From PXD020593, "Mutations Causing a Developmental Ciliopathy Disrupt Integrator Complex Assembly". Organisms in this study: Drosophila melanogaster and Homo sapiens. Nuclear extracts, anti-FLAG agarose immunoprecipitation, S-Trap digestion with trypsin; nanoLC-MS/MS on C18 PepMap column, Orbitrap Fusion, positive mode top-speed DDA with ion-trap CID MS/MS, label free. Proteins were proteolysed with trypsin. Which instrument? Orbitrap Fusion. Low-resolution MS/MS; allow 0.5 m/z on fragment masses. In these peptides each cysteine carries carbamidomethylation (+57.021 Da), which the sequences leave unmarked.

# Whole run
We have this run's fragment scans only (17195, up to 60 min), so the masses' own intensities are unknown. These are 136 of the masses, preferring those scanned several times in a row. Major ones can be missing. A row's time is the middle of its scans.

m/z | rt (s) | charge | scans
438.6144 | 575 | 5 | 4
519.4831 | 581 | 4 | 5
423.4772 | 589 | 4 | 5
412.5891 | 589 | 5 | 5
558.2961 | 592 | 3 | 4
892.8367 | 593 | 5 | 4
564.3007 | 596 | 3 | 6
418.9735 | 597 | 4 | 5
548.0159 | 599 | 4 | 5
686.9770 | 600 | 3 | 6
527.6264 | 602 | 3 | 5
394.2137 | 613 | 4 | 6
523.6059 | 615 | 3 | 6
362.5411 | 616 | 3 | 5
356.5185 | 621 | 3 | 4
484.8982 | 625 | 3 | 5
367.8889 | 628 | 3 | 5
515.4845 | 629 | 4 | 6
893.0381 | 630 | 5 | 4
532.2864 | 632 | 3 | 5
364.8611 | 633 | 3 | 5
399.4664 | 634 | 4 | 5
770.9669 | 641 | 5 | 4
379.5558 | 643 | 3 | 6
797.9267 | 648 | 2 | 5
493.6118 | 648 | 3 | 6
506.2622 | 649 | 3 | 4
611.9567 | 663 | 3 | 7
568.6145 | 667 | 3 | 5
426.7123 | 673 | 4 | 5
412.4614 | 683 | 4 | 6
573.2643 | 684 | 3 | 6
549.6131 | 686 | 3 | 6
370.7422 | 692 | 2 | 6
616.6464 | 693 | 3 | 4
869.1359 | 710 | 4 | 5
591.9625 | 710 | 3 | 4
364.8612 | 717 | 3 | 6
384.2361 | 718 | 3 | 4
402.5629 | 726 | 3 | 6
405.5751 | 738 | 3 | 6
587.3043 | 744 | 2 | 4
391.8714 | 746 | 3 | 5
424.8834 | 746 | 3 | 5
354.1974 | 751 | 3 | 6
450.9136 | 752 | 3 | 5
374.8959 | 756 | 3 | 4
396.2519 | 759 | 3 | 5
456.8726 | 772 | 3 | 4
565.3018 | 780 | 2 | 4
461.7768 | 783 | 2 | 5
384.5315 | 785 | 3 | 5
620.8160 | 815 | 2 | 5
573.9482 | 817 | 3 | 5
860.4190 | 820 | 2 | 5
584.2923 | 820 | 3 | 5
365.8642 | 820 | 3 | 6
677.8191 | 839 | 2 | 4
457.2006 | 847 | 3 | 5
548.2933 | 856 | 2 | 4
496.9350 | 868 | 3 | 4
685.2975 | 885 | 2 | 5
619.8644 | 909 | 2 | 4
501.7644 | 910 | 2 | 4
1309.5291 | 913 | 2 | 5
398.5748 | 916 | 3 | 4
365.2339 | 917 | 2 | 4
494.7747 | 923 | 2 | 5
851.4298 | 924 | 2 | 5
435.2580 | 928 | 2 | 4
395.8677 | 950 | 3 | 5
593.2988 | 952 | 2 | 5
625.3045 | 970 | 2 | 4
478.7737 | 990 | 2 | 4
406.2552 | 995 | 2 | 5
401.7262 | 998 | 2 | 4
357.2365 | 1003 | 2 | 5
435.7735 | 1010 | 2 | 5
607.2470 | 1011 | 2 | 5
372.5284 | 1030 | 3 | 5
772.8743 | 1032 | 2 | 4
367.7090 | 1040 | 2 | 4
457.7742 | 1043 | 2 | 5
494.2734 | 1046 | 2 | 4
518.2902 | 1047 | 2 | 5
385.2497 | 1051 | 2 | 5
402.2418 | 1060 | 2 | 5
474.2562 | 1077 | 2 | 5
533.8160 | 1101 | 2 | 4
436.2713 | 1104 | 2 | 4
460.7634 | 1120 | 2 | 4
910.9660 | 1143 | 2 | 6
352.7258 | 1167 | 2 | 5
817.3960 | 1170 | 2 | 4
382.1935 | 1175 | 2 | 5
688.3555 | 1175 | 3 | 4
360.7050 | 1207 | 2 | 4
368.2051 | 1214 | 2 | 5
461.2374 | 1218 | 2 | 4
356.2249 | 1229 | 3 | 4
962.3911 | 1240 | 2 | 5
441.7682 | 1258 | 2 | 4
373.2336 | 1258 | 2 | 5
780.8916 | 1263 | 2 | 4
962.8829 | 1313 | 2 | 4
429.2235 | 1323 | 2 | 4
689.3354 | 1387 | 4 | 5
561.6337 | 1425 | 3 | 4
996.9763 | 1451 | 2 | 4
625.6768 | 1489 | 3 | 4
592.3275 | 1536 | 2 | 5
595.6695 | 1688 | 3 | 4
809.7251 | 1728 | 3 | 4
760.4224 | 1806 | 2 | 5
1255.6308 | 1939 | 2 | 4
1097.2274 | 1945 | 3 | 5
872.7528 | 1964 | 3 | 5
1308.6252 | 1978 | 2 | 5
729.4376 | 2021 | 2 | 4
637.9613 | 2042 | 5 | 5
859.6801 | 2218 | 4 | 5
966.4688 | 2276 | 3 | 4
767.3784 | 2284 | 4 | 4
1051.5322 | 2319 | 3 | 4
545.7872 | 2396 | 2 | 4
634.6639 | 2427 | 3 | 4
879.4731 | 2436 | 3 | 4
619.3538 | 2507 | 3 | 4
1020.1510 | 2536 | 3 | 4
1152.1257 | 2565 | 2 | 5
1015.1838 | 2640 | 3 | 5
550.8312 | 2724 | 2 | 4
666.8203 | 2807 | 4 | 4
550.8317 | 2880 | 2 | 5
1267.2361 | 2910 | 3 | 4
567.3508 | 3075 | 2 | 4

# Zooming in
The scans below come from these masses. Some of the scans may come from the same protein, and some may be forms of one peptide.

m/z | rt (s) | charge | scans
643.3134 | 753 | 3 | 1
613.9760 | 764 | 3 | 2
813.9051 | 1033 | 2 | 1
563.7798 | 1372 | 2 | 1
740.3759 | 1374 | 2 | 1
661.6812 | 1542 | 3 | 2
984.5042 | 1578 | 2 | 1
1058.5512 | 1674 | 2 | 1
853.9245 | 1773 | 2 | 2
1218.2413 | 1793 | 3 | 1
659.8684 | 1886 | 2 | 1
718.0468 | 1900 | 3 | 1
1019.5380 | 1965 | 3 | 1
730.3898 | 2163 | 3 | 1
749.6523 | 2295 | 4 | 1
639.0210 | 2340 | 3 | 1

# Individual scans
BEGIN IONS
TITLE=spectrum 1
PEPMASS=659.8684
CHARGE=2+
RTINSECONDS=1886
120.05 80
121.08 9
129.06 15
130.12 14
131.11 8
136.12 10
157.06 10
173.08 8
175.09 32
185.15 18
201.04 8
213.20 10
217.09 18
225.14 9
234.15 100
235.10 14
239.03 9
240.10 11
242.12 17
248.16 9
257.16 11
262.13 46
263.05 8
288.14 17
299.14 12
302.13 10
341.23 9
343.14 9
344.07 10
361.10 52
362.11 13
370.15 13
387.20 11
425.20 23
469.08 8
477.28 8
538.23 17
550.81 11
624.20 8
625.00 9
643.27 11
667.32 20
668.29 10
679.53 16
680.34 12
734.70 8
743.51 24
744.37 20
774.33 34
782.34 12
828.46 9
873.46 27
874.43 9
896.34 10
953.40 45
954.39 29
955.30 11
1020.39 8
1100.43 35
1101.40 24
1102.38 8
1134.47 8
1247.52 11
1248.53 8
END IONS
Marked peaks: 120.05 (imm F); 157.06 (a2 or y1-18); 175.09 (y1); 185.15 (b2); 299.14 (b3); 643.27 (y5); 774.33 (y6); 873.46 (y7); 874.43 (y7 M+1); 1020.39 (y8); 1134.47 (y9)
Best candidate: LANFVMNLLQR, 99%

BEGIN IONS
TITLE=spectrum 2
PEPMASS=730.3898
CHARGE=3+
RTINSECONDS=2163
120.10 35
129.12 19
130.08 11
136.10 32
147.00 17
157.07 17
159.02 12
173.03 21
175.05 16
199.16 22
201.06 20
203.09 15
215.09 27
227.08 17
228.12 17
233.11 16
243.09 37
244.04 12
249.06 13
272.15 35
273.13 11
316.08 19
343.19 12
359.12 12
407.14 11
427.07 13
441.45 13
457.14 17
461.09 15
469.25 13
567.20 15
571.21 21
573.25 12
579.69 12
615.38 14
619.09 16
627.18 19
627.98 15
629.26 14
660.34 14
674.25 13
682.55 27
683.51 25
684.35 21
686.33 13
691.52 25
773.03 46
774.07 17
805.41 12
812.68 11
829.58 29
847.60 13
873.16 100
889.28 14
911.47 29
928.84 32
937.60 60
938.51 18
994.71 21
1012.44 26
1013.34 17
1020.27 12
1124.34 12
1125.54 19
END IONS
Marked peaks: 136.10 (imm Y); 157.07 (y1-18); 175.05 (y1); 203.09 (b2); 272.15 (y2); 316.08 (b3); 457.14 (y4); 571.21 (y5); 627.18 (b6-18 or y11^2); 684.35 (y6); 691.52 (y12^2); 773.03 (y13^2); 829.58 (y14^2); 873.16 (y15^2); 911.47 (y8); 937.60 (y16^2); 1012.44 (y9); 1013.34 (y9 M+1); 1125.54 (y10)
Best candidate: SDIESLYQQLTNLINGKPR, 99%

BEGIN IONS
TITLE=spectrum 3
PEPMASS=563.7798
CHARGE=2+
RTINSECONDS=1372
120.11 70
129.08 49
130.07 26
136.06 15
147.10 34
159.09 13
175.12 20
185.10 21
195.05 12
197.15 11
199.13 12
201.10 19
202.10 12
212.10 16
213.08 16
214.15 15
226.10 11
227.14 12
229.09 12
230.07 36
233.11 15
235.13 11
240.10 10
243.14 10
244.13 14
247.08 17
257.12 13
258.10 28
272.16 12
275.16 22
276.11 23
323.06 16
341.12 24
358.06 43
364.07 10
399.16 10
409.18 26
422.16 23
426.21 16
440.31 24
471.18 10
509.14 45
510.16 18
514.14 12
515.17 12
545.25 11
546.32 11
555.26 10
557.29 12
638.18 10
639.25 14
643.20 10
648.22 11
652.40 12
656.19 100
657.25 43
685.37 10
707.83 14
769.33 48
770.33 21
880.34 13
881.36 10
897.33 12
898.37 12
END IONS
Marked peaks: 120.11 (imm F); 129.08 (y1-18); 147.10 (y1); 212.10 (b2-18); 213.08 (b2-17); 230.07 (b2); 257.12 (y2-18); 258.10 (y2-17); 275.16 (y2); 341.12 (b3-17); 358.06 (b3); 422.16 (y3); 471.18 (b4); 509.14 (y4); 510.16 (y4 M+1); 639.25 (y5-17); 656.19 (y5); 657.25 (y5 M+1); 769.33 (y6); 770.33 (y6 M+1); 897.33 (y7)
Best candidate: DNQIFSFQK, 99%

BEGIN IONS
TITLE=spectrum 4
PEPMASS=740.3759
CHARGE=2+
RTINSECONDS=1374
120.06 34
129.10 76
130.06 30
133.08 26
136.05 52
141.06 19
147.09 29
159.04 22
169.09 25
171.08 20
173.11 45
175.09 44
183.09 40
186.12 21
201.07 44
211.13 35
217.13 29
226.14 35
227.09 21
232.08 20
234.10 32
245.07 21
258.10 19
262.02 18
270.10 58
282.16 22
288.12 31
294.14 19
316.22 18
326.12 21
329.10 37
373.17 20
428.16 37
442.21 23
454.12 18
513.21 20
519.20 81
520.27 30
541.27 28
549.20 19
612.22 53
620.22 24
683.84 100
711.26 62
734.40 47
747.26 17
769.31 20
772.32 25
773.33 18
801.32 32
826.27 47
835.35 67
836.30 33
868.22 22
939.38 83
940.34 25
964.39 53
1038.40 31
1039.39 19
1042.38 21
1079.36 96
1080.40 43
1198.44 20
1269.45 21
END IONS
Marked peaks: 129.10 (y1-18); 136.05 (imm Y); 147.09 (y1); 183.09 (a2); 211.13 (b2); 217.13 (y2-17); 234.10 (y2); 282.16 (b3); 442.21 (b4); 454.12 (y4); 513.21 (a5); 541.27 (b5); 612.22 (y6); 683.84 (y13^2); 711.26 (y7); 769.31 (b7); 826.27 (y8); 939.38 (y9); 940.34 (y9 M+1); 1038.40 (y10); 1039.39 (y10 M+1); 1198.44 (y11); 1269.45 (y12)
Best candidate: LPACVIDVGTGYSK, 99%

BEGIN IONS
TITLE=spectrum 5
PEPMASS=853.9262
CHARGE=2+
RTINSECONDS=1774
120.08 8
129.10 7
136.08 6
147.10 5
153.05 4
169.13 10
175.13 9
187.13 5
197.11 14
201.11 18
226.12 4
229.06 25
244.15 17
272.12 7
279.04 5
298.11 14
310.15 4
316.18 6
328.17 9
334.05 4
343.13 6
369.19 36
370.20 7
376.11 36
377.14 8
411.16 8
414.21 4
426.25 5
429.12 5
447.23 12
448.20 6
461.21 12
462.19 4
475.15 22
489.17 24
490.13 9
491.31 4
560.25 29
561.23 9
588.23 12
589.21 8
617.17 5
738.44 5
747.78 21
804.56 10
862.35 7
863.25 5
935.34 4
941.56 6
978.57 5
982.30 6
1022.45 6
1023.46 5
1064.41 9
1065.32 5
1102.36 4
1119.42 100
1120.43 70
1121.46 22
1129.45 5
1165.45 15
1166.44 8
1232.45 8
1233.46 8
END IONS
Marked peaks: 120.08 (imm F); 169.13 (a2); 175.13 (y1); 197.11 (b2); 272.12 (y2); 310.15 (b3-18); 328.17 (b3); 343.13 (y3); 447.23 (a4); 475.15 (b4); 560.25 (a5 or y10^2); 588.23 (b5); 804.56 (y14^2); 935.34 (y8); 1022.45 (y9); 1023.46 (y9 M+1); 1102.36 (y10-17); 1119.42 (y10); 1120.43 (y10 M+1); 1232.45 (y11)
Best candidate: VPMFLPSSCLTMAPR, 99%

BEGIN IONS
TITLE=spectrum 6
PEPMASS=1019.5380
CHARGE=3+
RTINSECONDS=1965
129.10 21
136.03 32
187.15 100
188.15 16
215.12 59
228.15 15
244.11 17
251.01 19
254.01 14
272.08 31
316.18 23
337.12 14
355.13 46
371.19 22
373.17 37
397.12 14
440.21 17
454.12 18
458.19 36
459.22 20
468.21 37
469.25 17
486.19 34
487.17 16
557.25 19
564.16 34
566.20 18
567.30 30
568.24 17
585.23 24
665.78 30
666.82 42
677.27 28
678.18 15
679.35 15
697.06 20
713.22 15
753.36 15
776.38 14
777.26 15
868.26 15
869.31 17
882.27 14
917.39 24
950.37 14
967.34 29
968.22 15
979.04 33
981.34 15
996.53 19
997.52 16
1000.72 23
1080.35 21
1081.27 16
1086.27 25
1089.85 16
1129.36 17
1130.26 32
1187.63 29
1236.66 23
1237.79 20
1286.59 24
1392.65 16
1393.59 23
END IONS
Marked peaks: 129.10 (y1-18); 136.03 (imm Y); 187.15 (a2); 215.12 (b2); 254.01 (y4^2); 316.18 (b3); 355.13 (b4-18); 373.17 (b4); 458.19 (a5); 468.21 (b5-18); 486.19 (b5); 557.25 (a6); 564.16 (y5); 567.30 (b6-18); 585.23 (b6); 677.27 (y6); 678.18 (y6 M+1); 697.06 (y13^2); 753.36 (y14^2 or y22^3); 776.38 (y7); 996.53 (y9); 997.52 (y9 M+1); 1086.27 (y21^2); 1129.36 (y22^2); 1236.66 (y24^2); 1286.59 (y25^2); 1392.65 (y13)
Best candidate: TLTGIVVDSGDGVTHVIPVAEGYVIGSCIK, 90%

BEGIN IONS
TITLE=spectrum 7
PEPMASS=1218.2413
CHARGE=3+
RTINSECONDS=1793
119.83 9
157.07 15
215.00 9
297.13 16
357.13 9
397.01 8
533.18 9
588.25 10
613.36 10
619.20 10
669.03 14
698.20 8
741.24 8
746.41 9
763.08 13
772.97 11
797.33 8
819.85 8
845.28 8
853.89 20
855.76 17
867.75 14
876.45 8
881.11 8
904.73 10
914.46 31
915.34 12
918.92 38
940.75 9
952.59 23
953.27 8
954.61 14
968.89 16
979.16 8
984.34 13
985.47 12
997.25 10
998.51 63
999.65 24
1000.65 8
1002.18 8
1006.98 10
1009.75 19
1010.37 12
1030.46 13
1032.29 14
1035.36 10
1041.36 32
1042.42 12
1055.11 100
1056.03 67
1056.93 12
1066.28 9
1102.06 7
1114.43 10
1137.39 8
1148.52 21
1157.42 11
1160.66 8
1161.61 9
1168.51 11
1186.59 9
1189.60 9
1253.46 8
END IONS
Marked peaks: nothing assigned
Best candidate: no confident match

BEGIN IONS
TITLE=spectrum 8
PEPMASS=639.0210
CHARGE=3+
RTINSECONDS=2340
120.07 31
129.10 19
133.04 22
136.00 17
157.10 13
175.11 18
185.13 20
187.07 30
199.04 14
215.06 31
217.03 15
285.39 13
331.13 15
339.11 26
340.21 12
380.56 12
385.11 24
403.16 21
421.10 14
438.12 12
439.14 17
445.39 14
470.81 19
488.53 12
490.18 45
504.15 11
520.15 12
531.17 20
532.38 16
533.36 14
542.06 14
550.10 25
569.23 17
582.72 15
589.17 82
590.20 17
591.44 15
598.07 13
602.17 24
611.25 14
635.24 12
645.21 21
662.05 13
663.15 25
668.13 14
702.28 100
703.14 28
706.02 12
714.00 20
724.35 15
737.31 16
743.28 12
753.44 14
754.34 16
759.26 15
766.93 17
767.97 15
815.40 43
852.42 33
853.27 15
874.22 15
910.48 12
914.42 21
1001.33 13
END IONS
Marked peaks: 120.07 (imm F); 175.11 (y1); 215.06 (a2); 385.11 (b3-18 or y3-18); 403.16 (y3); 490.18 (y4); 550.10 (b4); 589.17 (y5); 590.20 (y5 M+1); 635.24 (a5); 645.21 (b5-18); 663.15 (b5); 702.28 (y6); 703.14 (y6 M+1); 815.40 (y7); 914.42 (y8); 1001.33 (b8)
Best candidate: EICFLPLQVLLVSNNR, 99%

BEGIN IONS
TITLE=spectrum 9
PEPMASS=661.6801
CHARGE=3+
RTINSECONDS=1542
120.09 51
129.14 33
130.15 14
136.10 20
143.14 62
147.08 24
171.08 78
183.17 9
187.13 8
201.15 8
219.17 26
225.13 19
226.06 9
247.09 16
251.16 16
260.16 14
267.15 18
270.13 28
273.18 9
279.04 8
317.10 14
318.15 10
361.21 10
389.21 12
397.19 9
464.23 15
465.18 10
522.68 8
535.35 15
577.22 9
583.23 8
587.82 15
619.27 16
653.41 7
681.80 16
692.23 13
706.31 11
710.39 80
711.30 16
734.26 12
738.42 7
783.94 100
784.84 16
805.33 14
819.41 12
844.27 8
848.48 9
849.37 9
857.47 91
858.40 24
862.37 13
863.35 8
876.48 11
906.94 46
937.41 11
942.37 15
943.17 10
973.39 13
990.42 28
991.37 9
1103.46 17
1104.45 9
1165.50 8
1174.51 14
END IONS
Marked peaks: 120.09 (imm F); 129.14 (y1-18); 143.14 (a2); 147.08 (y1); 171.08 (b2); 260.16 (y2); 270.13 (b3); 361.21 (y3); 389.21 (a4); 587.82 (y10^2); 619.27 (y5); 653.41 (y11^2); 681.80 (y12^2); 710.39 (y13^2); 734.26 (y6); 738.42 (b14-18^2); 783.94 (y14^2); 848.48 (y15-18^2); 857.47 (y15^2); 906.94 (y16^2); 942.37 (y17^2); 973.39 (y8-17); 990.42 (y8); 991.37 (y8 M+1); 1103.46 (y9); 1104.45 (y9 M+1); 1174.51 (y10)
Best candidate: VAVFFGGMAIQKDEETLK, 99%

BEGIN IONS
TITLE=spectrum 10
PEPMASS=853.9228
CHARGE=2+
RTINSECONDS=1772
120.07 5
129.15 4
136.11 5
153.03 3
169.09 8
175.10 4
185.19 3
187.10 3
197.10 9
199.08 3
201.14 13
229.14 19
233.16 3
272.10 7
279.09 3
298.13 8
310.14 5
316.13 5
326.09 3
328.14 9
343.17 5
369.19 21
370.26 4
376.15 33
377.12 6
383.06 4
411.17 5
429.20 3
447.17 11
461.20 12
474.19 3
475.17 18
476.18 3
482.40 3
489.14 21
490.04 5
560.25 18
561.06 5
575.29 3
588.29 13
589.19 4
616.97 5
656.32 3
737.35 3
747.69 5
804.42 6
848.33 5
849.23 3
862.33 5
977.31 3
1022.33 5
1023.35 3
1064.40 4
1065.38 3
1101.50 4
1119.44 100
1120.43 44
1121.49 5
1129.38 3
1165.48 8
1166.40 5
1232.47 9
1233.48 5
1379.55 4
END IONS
Same precursor as scan 5 and at about the same time. Shared peaks include that scan's b5, y1, y2, y3, y9, y10, y11 and y14^2.
Marked peaks: 120.07 (imm F); 169.09 (a2); 175.10 (y1); 197.10 (b2); 272.10 (y2); 310.14 (b3-18); 326.09 (y3-17); 328.14 (b3); 343.17 (y3); 447.17 (a4); 474.19 (y4); 475.17 (b4); 476.18 (b4 M+1); 560.25 (a5 or y10^2); 575.29 (y5); 588.29 (b5); 589.19 (b5 M+1); 804.42 (y14^2); 848.33 (y7); 849.23 (y7 M+1); 1022.33 (y9); 1023.35 (y9 M+1); 1101.50 (y10-18); 1119.44 (y10); 1120.43 (y10 M+1); 1232.47 (y11); 1379.55 (y12)
Best candidate: VPMFLPSSCLTMAPR, 99%

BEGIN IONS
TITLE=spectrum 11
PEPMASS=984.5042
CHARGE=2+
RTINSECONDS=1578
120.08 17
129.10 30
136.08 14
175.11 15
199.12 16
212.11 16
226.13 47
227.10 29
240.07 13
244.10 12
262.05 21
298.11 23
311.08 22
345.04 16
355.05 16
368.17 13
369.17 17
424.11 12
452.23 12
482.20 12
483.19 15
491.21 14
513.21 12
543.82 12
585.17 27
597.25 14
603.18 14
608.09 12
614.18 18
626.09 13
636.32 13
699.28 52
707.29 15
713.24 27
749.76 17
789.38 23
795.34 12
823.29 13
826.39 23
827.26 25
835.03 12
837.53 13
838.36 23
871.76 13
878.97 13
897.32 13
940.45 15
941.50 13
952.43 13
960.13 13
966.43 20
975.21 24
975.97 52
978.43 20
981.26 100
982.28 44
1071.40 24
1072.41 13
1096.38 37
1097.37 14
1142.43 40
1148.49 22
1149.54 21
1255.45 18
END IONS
Marked peaks: 175.11 (y1); 226.13 (b2); 262.05 (y2); 368.17 (b4); 483.19 (b5); 585.17 (y5-17); 597.25 (b6-17); 614.18 (b6); 699.28 (y6); 713.24 (b7); 826.39 (b8); 827.26 (y7); 897.32 (b9 or b17^2); 940.45 (y8); 1071.40 (y9); 1072.41 (y9 M+1); 1142.43 (y10); 1255.45 (y11)
Best candidate: KPAADMVIAMLQPNPESR, 99%

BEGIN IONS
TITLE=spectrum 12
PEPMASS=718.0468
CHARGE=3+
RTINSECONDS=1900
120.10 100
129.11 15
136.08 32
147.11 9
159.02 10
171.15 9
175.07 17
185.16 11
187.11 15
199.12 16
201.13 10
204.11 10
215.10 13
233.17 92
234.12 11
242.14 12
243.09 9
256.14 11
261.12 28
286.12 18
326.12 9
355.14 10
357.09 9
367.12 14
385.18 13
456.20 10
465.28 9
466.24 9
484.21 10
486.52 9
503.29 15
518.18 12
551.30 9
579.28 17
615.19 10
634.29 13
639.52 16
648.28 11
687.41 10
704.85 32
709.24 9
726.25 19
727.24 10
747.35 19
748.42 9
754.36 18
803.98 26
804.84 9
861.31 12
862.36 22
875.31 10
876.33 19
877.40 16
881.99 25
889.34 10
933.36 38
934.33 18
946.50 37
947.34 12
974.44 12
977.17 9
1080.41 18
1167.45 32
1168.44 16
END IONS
Marked peaks: 120.10 (imm F); 175.07 (y1); 233.17 (a2); 261.12 (b2); 286.12 (y2-17); 484.21 (b9-18^2); 503.29 (y4); 648.28 (y11^2); 704.85 (y12^2); 747.35 (y6); 748.42 (y6 M+1); 754.36 (y13^2); 803.98 (y14^2); 862.36 (y7); 881.99 (y16^2); 933.36 (y8); 934.33 (y8 M+1); 946.50 (y17^2); 1080.41 (y9); 1167.45 (y10); 1168.44 (y10 M+1)
Best candidate: FLEGVVVLQSFADEDSLKR, 99%

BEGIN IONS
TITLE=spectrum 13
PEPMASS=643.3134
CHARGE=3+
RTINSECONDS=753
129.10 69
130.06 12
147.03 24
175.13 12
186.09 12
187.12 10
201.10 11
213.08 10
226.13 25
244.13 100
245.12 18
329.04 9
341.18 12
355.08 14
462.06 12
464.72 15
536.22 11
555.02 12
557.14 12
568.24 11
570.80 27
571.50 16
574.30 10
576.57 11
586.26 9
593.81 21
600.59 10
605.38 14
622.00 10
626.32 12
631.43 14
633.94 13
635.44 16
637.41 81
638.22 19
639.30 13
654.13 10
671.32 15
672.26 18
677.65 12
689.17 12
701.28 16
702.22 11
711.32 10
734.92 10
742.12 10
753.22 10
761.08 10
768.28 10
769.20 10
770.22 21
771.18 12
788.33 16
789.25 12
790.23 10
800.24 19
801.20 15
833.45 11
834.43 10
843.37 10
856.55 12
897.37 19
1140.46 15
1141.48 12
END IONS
Marked peaks: 129.10 (y1-18); 147.03 (y1); 226.13 (y2-18); 244.13 (y2); 355.08 (y3-18); 464.72 (y8^2); 557.14 (b5-18); 568.24 (y5-18); 570.80 (y10^2); 586.26 (y5); 605.38 (b11-18^2); 637.41 (precursor-18^3); 672.26 (b12^2 or b6-17); 689.17 (b6); 701.28 (y6); 734.92 (y13^2); 770.22 (b7-18); 771.18 (b7-18 M+1); 788.33 (b7); 800.24 (y7); 843.37 (b15^2); 856.55 (y15^2); 1140.46 (y10); 1141.48 (y10 M+1)
Best candidate: ESDKDNVPDKVDNVEPK, 99%

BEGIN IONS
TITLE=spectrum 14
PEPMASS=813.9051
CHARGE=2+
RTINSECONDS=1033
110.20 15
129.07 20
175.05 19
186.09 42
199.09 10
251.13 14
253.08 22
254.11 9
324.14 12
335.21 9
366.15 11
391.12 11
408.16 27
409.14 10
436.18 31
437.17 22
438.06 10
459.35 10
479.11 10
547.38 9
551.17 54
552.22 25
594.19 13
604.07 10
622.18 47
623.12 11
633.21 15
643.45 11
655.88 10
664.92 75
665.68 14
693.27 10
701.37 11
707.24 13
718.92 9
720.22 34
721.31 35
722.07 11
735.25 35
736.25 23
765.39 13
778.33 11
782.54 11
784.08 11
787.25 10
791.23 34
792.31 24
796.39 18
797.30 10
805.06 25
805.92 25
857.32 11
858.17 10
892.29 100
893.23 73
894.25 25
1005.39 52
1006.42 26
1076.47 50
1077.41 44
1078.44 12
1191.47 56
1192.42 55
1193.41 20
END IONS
Marked peaks: 175.05 (y1); 186.09 (b2); 408.16 (a4); 436.18 (b4); 551.17 (b5); 552.22 (b5 M+1); 594.19 (a6); 622.18 (b6); 623.12 (b6 M+1); 633.21 (y5); 664.92 (y12^2); 707.24 (a7); 720.22 (y6); 721.31 (y13^2); 735.25 (b7); 778.33 (y14^2); 791.23 (y7); 805.06 (precursor-18^2); 892.29 (y8); 893.23 (y8 M+1); 1005.39 (y9); 1006.42 (y9 M+1); 1076.47 (y10); 1191.47 (y11)
Best candidate: ANLHDAITASAQVCR, 99%

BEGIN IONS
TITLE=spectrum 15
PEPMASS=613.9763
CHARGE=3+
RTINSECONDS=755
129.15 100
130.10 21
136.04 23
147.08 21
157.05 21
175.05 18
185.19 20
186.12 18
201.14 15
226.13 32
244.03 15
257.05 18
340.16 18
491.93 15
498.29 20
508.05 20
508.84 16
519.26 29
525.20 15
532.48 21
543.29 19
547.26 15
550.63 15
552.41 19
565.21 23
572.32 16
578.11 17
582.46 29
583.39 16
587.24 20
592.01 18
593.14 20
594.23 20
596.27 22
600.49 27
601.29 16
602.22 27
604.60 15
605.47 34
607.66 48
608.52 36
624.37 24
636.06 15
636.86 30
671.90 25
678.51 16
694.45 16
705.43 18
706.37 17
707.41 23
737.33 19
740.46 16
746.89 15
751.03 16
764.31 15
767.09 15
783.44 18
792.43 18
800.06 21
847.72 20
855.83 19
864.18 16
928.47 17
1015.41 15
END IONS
Marked peaks: 129.15 (y1-18); 147.08 (y1); 185.19 (b2); 498.29 (b5); 543.29 (y4); 572.32 (y12^2); 593.14 (b15^2); 671.90 (y15^2); 707.41 (y16^2); 737.33 (b9-17); 764.31 (y17^2); 847.72 (b19^2); 864.18 (y19^2); 928.47 (y9); 1015.41 (y10)
Best candidate: LAQNAAAGGASGGGTIQMHK, 99%

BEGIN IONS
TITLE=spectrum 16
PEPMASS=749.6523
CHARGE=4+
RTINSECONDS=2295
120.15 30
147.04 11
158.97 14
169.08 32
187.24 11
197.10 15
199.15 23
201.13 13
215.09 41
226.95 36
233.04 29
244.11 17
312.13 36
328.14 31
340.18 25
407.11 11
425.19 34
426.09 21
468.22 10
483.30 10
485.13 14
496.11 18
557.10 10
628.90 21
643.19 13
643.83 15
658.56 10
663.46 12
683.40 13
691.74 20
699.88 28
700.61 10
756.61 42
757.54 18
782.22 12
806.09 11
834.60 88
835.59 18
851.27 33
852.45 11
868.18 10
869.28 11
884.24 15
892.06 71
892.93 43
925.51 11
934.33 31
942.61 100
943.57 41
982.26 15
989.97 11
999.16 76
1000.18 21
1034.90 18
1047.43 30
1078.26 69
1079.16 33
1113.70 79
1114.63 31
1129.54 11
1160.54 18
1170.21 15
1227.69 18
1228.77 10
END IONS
Marked peaks: 215.09 (b2-18 or y3^2); 233.04 (b2); 328.14 (b3-18); 425.19 (b4-18); 628.90 (y16^3); 699.88 (y11^2); 756.61 (y12^2); 806.09 (y13^2); 834.60 (y14^2); 892.06 (y15^2); 942.61 (y16^2); 999.16 (y17^2); 1034.90 (y18^2); 1078.26 (y19^2); 1113.70 (y20^2); 1170.21 (y21^2); 1227.69 (y22^2)
Best candidate: MTLPVDIASALTDGVILCHLANYVRPR, 99%

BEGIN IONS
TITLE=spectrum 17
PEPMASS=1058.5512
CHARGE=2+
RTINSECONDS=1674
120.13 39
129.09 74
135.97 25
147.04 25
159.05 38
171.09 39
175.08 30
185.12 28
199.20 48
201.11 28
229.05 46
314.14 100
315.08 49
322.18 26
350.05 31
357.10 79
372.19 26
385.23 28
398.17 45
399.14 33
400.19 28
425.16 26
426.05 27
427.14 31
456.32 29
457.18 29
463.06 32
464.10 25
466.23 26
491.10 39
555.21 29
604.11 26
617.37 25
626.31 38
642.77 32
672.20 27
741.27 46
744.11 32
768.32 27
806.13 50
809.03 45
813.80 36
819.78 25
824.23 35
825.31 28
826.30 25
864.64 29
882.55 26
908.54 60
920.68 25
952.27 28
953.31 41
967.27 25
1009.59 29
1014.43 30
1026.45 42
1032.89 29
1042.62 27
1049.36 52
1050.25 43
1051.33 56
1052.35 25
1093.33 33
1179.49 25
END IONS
Marked peaks: 129.09 (y1-18); 135.97 (imm Y); 147.04 (y1); 171.09 (a2); 199.20 (b2); 314.14 (b3); 427.14 (b4); 491.10 (y4); 555.21 (b5); 604.11 (y5); 626.31 (b6); 741.27 (b7); 824.23 (y7); 952.27 (y8); 1049.36 (precursor-18^2); 1051.33 (y9); 1052.35 (y9 M+1)
Best candidate: VVDLQADPQVVQGYLNETK, 99%

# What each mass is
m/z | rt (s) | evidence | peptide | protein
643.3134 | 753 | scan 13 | ESDKDNVPDKVDNVEPK | Mps1
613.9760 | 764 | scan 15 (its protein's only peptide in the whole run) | LAQNAAAGGASGGGTIQMHK | bin3 (rests on one peptide)
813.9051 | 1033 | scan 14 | ANLHDAITASAQVCR | polo
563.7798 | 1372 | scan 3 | DNQIFSFQK | Zn72D
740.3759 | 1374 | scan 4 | LPACVIDVGTGYSK | Arp3
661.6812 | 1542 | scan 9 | VAVFFGGMAIQKDEETLK | Hel25E
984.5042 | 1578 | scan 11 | KPAADMVIAMLQPNPESR | polo
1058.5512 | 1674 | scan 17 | VVDLQADPQVVQGYLNETK | Mps1
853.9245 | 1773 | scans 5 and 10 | VPMFLPSSCLTMAPR | polo
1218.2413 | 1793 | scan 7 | unknown | -
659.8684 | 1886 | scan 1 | LANFVMNLLQR | Sym
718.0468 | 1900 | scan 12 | FLEGVVVLQSFADEDSLKR | Sym
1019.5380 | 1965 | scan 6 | TLTGIVVDSGDGVTHVIPVAEGYVIGSCIK | Arp3
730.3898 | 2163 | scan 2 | SDIESLYQQLTNLINGKPR | polo
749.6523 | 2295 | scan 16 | MTLPVDIASALTDGVILCHLANYVRPR | Lrch
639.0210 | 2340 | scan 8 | EICFLPLQVLLVSNNR | Lrch

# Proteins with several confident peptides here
- Scans 1 and 12: 2 peptides of Symplekin (Sym, Q8MSU4). These scans cover residues 180-198 and 1011-1021 of its 1165 residues.
- Scans 2, 5, 10, 11 and 14: 4 peptides of Serine/threonine-protein kinase polo (polo, P52304). These scans cover residues 248-265, 282-296, 332-346 and 353-371 of its 576 residues.
- Scans 4 and 6: 2 peptides of Actin-related protein 3 (Arp3, P32392). These scans cover residues 5-18 and 162-191 of its 418 residues.
- Scans 8 and 16: 2 peptides of Leucine-rich repeat and calponin homology domain-containing protein (Lrch, Q960C5). These scans cover residues 163-178 and 682-708 of its 809 residues.
- Scans 13 and 17: 2 peptides of Monopolar spindle 1, isoform B (Mps1, A0A0B4KG66). These scans cover residues 291-307 and 367-385 of its 672 residues.